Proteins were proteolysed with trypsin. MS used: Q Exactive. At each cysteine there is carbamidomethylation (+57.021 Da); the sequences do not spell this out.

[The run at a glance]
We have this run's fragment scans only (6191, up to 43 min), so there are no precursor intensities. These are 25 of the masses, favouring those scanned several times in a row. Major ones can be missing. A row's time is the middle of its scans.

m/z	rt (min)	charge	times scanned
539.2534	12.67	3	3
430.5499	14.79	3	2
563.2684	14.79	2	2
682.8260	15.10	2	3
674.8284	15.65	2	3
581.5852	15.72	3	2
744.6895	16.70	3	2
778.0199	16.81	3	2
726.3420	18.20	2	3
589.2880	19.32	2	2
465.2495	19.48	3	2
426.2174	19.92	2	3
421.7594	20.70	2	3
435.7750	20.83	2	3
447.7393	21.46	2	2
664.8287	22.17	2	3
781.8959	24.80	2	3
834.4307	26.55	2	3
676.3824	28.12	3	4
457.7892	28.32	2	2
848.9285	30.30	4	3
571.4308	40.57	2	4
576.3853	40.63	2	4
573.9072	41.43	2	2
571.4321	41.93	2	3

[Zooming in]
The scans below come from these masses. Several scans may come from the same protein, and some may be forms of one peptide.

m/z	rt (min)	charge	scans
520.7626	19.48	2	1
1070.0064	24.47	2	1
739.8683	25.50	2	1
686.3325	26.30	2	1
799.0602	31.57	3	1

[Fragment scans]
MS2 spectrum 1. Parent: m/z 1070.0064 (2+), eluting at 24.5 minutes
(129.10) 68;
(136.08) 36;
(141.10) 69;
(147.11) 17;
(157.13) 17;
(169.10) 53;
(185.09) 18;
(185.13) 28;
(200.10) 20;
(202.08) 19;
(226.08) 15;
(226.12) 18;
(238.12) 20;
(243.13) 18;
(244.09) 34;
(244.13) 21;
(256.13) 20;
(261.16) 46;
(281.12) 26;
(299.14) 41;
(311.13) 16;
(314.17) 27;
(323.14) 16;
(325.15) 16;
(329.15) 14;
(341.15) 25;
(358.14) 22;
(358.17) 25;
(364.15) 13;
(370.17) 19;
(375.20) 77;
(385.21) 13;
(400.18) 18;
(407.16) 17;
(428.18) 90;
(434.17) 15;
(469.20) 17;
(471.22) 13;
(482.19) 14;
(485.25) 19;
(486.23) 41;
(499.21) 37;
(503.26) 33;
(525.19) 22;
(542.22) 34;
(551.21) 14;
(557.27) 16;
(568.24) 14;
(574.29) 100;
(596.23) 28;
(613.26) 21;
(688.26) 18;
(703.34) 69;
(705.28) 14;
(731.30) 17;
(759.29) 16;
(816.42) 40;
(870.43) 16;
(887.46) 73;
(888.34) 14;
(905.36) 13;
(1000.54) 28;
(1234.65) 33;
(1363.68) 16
Fragment matches:
  574.29 y5
  428.18 int(PSNE)
  375.20 y3
  887.46 y8
  141.10 a2
  703.34 y6
  129.10 y1-H2O
  169.10 b2
  261.16 y2
  486.23 y4-NH3
  299.14 int(PSN)
  816.42 y7
  499.21 b5
  136.08 immonium Y
  542.22 int(PSNEN)
  244.09 int(NE)
  1234.65 y11
  503.26 y4
  185.13 int(AI)
  596.23 b6-NH3
  1000.54 y9
  314.17 int(AIE)
  281.12 int(PSN-H2O)
  358.17 y3-NH3
  358.14 int(NEN)
  244.13 y2-NH3
  613.26 b6
  200.10 int(AQ)
  238.12 b3-H2O
  256.13 b3
  202.08 int(SN)
  370.17 b4
  485.25 y4-H2O
  185.09 int(PS)
  243.13 int(IE)
  157.13 int(AI-CO)
  147.11 y1
  407.16 int(ENY)
  759.29 b7-NH3
  311.13 int(EAQ-H2O)
  557.27 y5-NH3
  870.43 y8-NH3
  1363.68 y12
  226.08 int(NE-H2O)
  482.19 b5-NH3
  888.34 b8-NH3
  329.15 int(EAQ)
  705.28 int(PSNENY)
  905.36 b8
  364.15 int(EYA)
  471.22 a5
  385.21 int(AIEA)
Possible sequences:
1) APSNENYEYAIAIEAQNNK (prob. 99%)

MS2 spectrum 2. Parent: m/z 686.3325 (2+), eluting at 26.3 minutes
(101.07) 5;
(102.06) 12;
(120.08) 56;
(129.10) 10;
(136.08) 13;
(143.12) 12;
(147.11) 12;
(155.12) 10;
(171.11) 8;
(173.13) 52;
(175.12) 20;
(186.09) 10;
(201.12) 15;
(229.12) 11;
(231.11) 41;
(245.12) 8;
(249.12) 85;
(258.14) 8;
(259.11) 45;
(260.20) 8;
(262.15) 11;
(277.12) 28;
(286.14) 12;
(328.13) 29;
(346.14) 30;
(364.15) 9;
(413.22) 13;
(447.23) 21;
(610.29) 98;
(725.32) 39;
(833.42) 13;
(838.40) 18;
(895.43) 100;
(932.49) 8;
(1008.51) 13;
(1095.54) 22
Fragment matches:
  895.43 y8
  610.29 y5
  249.12 a2
  120.08 immonium F
  173.13 int(SI-CO)
  259.11 b2-H2O
  725.32 y6
  346.14 b3-H2O
  277.12 b2
  1095.54 y10
  447.23 y4
  175.12 y1
  838.40 y7
  201.12 int(SI)
  1008.51 y9
  136.08 immonium Y
  102.06 a1
  286.14 int(GLD)
  143.12 int(IG-CO)
  262.15 y2
  229.12 int(LD)
  364.15 b3
  258.14 int(SIG)
  245.12 y2-NH3
  171.11 int(IG)
  101.07 immonium Q
Possible sequences:
1) EFSIGLDYGQSR (prob. 99%)

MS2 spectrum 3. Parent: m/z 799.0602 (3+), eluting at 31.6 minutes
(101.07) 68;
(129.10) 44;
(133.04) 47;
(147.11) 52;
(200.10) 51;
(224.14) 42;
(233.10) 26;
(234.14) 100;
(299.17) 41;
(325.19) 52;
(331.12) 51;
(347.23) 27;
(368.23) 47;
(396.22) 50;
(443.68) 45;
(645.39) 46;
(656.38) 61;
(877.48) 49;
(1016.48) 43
Fragment matches:
  234.14 y2
  101.07 immonium Q
  656.38 b6
  147.11 y1
  325.19 int(PNI)
  200.10 int(AQ)
  396.22 b4
  877.48 y8
  368.23 a4
  133.04 immonium C(cam)
  645.39 y6
  129.10 y1-H2O
  1016.48 b9
  299.17 int(AQV)
  347.23 y3
  233.10 int(TM)
Possible sequences:
1) APNIFLECAGSSAAETMAQVISK (prob. 90%)

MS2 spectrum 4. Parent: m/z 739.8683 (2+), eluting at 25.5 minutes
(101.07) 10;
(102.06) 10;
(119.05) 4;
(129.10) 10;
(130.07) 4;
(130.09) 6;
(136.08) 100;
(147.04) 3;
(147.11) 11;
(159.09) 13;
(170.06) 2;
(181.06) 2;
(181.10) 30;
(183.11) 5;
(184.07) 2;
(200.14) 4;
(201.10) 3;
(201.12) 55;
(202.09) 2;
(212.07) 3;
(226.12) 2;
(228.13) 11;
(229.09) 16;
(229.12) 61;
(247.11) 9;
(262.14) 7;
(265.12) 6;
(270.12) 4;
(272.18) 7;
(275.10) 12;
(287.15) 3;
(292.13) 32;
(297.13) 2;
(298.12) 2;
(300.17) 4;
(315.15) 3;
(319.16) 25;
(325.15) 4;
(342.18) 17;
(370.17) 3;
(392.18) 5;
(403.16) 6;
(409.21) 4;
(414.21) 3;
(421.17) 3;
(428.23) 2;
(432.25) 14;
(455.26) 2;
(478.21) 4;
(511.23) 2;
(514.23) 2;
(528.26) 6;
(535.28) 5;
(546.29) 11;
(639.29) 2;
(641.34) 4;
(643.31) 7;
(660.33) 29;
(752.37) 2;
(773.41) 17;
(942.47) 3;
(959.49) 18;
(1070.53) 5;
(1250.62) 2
Fragment matches:
  136.08 immonium Y
  229.12 b2
  201.12 a2
  292.13 int(YQ)
  660.33 y6
  319.16 y3
  959.49 y8
  342.18 int(INN)
  773.41 y7
  229.09 int(NN)
  432.25 y4
  159.09 immonium W
  546.29 y5
  228.13 int(IN)
  147.11 y1
  101.07 immonium Q
  102.06 immonium E
  129.10 y1-H2O
  643.31 y6-NH3
  262.14 y2
  272.18 int(WI-CO)
  130.09 y1-NH3
  528.26 int(WINN)
  403.16 int(EYQ-H2O)
  1070.53 y9-NH3
  392.18 b3
  535.28 y9-H2O^2+
  300.17 int(WI)
  200.14 int(IN-CO)
  478.21 int(YQW)
  414.21 int(WIN)
  942.47 y8-NH3
  287.15 int(QW-CO)
  315.15 int(QW)
  421.17 int(EYQ)
  201.10 int(NN-CO)
  1250.62 y10
  428.23 int(QWI)
  455.26 int(INNI)
Possible sequences:
1) VEYQWINNIGDK (prob. 99%)

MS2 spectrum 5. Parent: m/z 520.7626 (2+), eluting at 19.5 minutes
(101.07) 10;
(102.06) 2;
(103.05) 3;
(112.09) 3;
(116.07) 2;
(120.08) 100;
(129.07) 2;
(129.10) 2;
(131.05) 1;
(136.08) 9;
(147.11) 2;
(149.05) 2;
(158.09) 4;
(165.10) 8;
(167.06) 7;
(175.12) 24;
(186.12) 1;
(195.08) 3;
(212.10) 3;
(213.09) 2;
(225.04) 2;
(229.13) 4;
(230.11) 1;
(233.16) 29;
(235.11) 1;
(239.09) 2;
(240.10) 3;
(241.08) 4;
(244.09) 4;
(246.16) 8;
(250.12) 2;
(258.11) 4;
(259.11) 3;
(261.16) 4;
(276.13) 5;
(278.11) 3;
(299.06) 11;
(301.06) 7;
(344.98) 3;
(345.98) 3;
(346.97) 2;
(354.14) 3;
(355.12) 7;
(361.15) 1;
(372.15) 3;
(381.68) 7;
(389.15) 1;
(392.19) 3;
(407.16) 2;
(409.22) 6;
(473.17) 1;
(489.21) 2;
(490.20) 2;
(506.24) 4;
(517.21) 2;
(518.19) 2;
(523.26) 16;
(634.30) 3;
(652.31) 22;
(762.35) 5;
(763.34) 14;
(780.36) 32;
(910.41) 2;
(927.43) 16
Fragment matches:
  120.08 immonium F
  780.36 y6
  233.16 a2
  175.12 y1
  652.31 y5
  523.26 y4
  927.43 y7
  763.34 y6-NH3
  101.07 immonium Q
  136.08 immonium Y
  246.16 y2
  381.68 y6-H2O^2+
  409.22 y3
  276.13 int(FQ)
  762.35 y6-H2O
  506.24 y4-NH3
  258.11 int(QE)
  158.09 y1-NH3
  229.13 y2-NH3
  261.16 b2
  244.09 int(EN)
  392.19 y3-NH3
  112.09 immonium R-NH3
  372.15 int(QEN)
  240.10 int(QE-H2O)
  634.30 y5-H2O
  278.11 int(NY)
  354.14 int(QEN-H2O)
  250.12 int(NY-CO)
  102.06 immonium E
  407.16 int(ENY)
  910.41 y7-NH3
  235.11 int(YA)
  389.15 int(ENY-H2O)
  230.11 int(QE-CO)
Possible sequences:
1) IFQENYAR (prob. 99%)

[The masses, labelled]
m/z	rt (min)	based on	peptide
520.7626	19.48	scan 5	IFQENYAR
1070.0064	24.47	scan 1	APSNENYEYAIAIEAQNNK
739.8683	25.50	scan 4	VEYQWINNIGDK
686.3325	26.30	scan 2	EFSIGLDYGQSR
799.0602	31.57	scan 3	APNIFLECAGSSAAETMAQVISK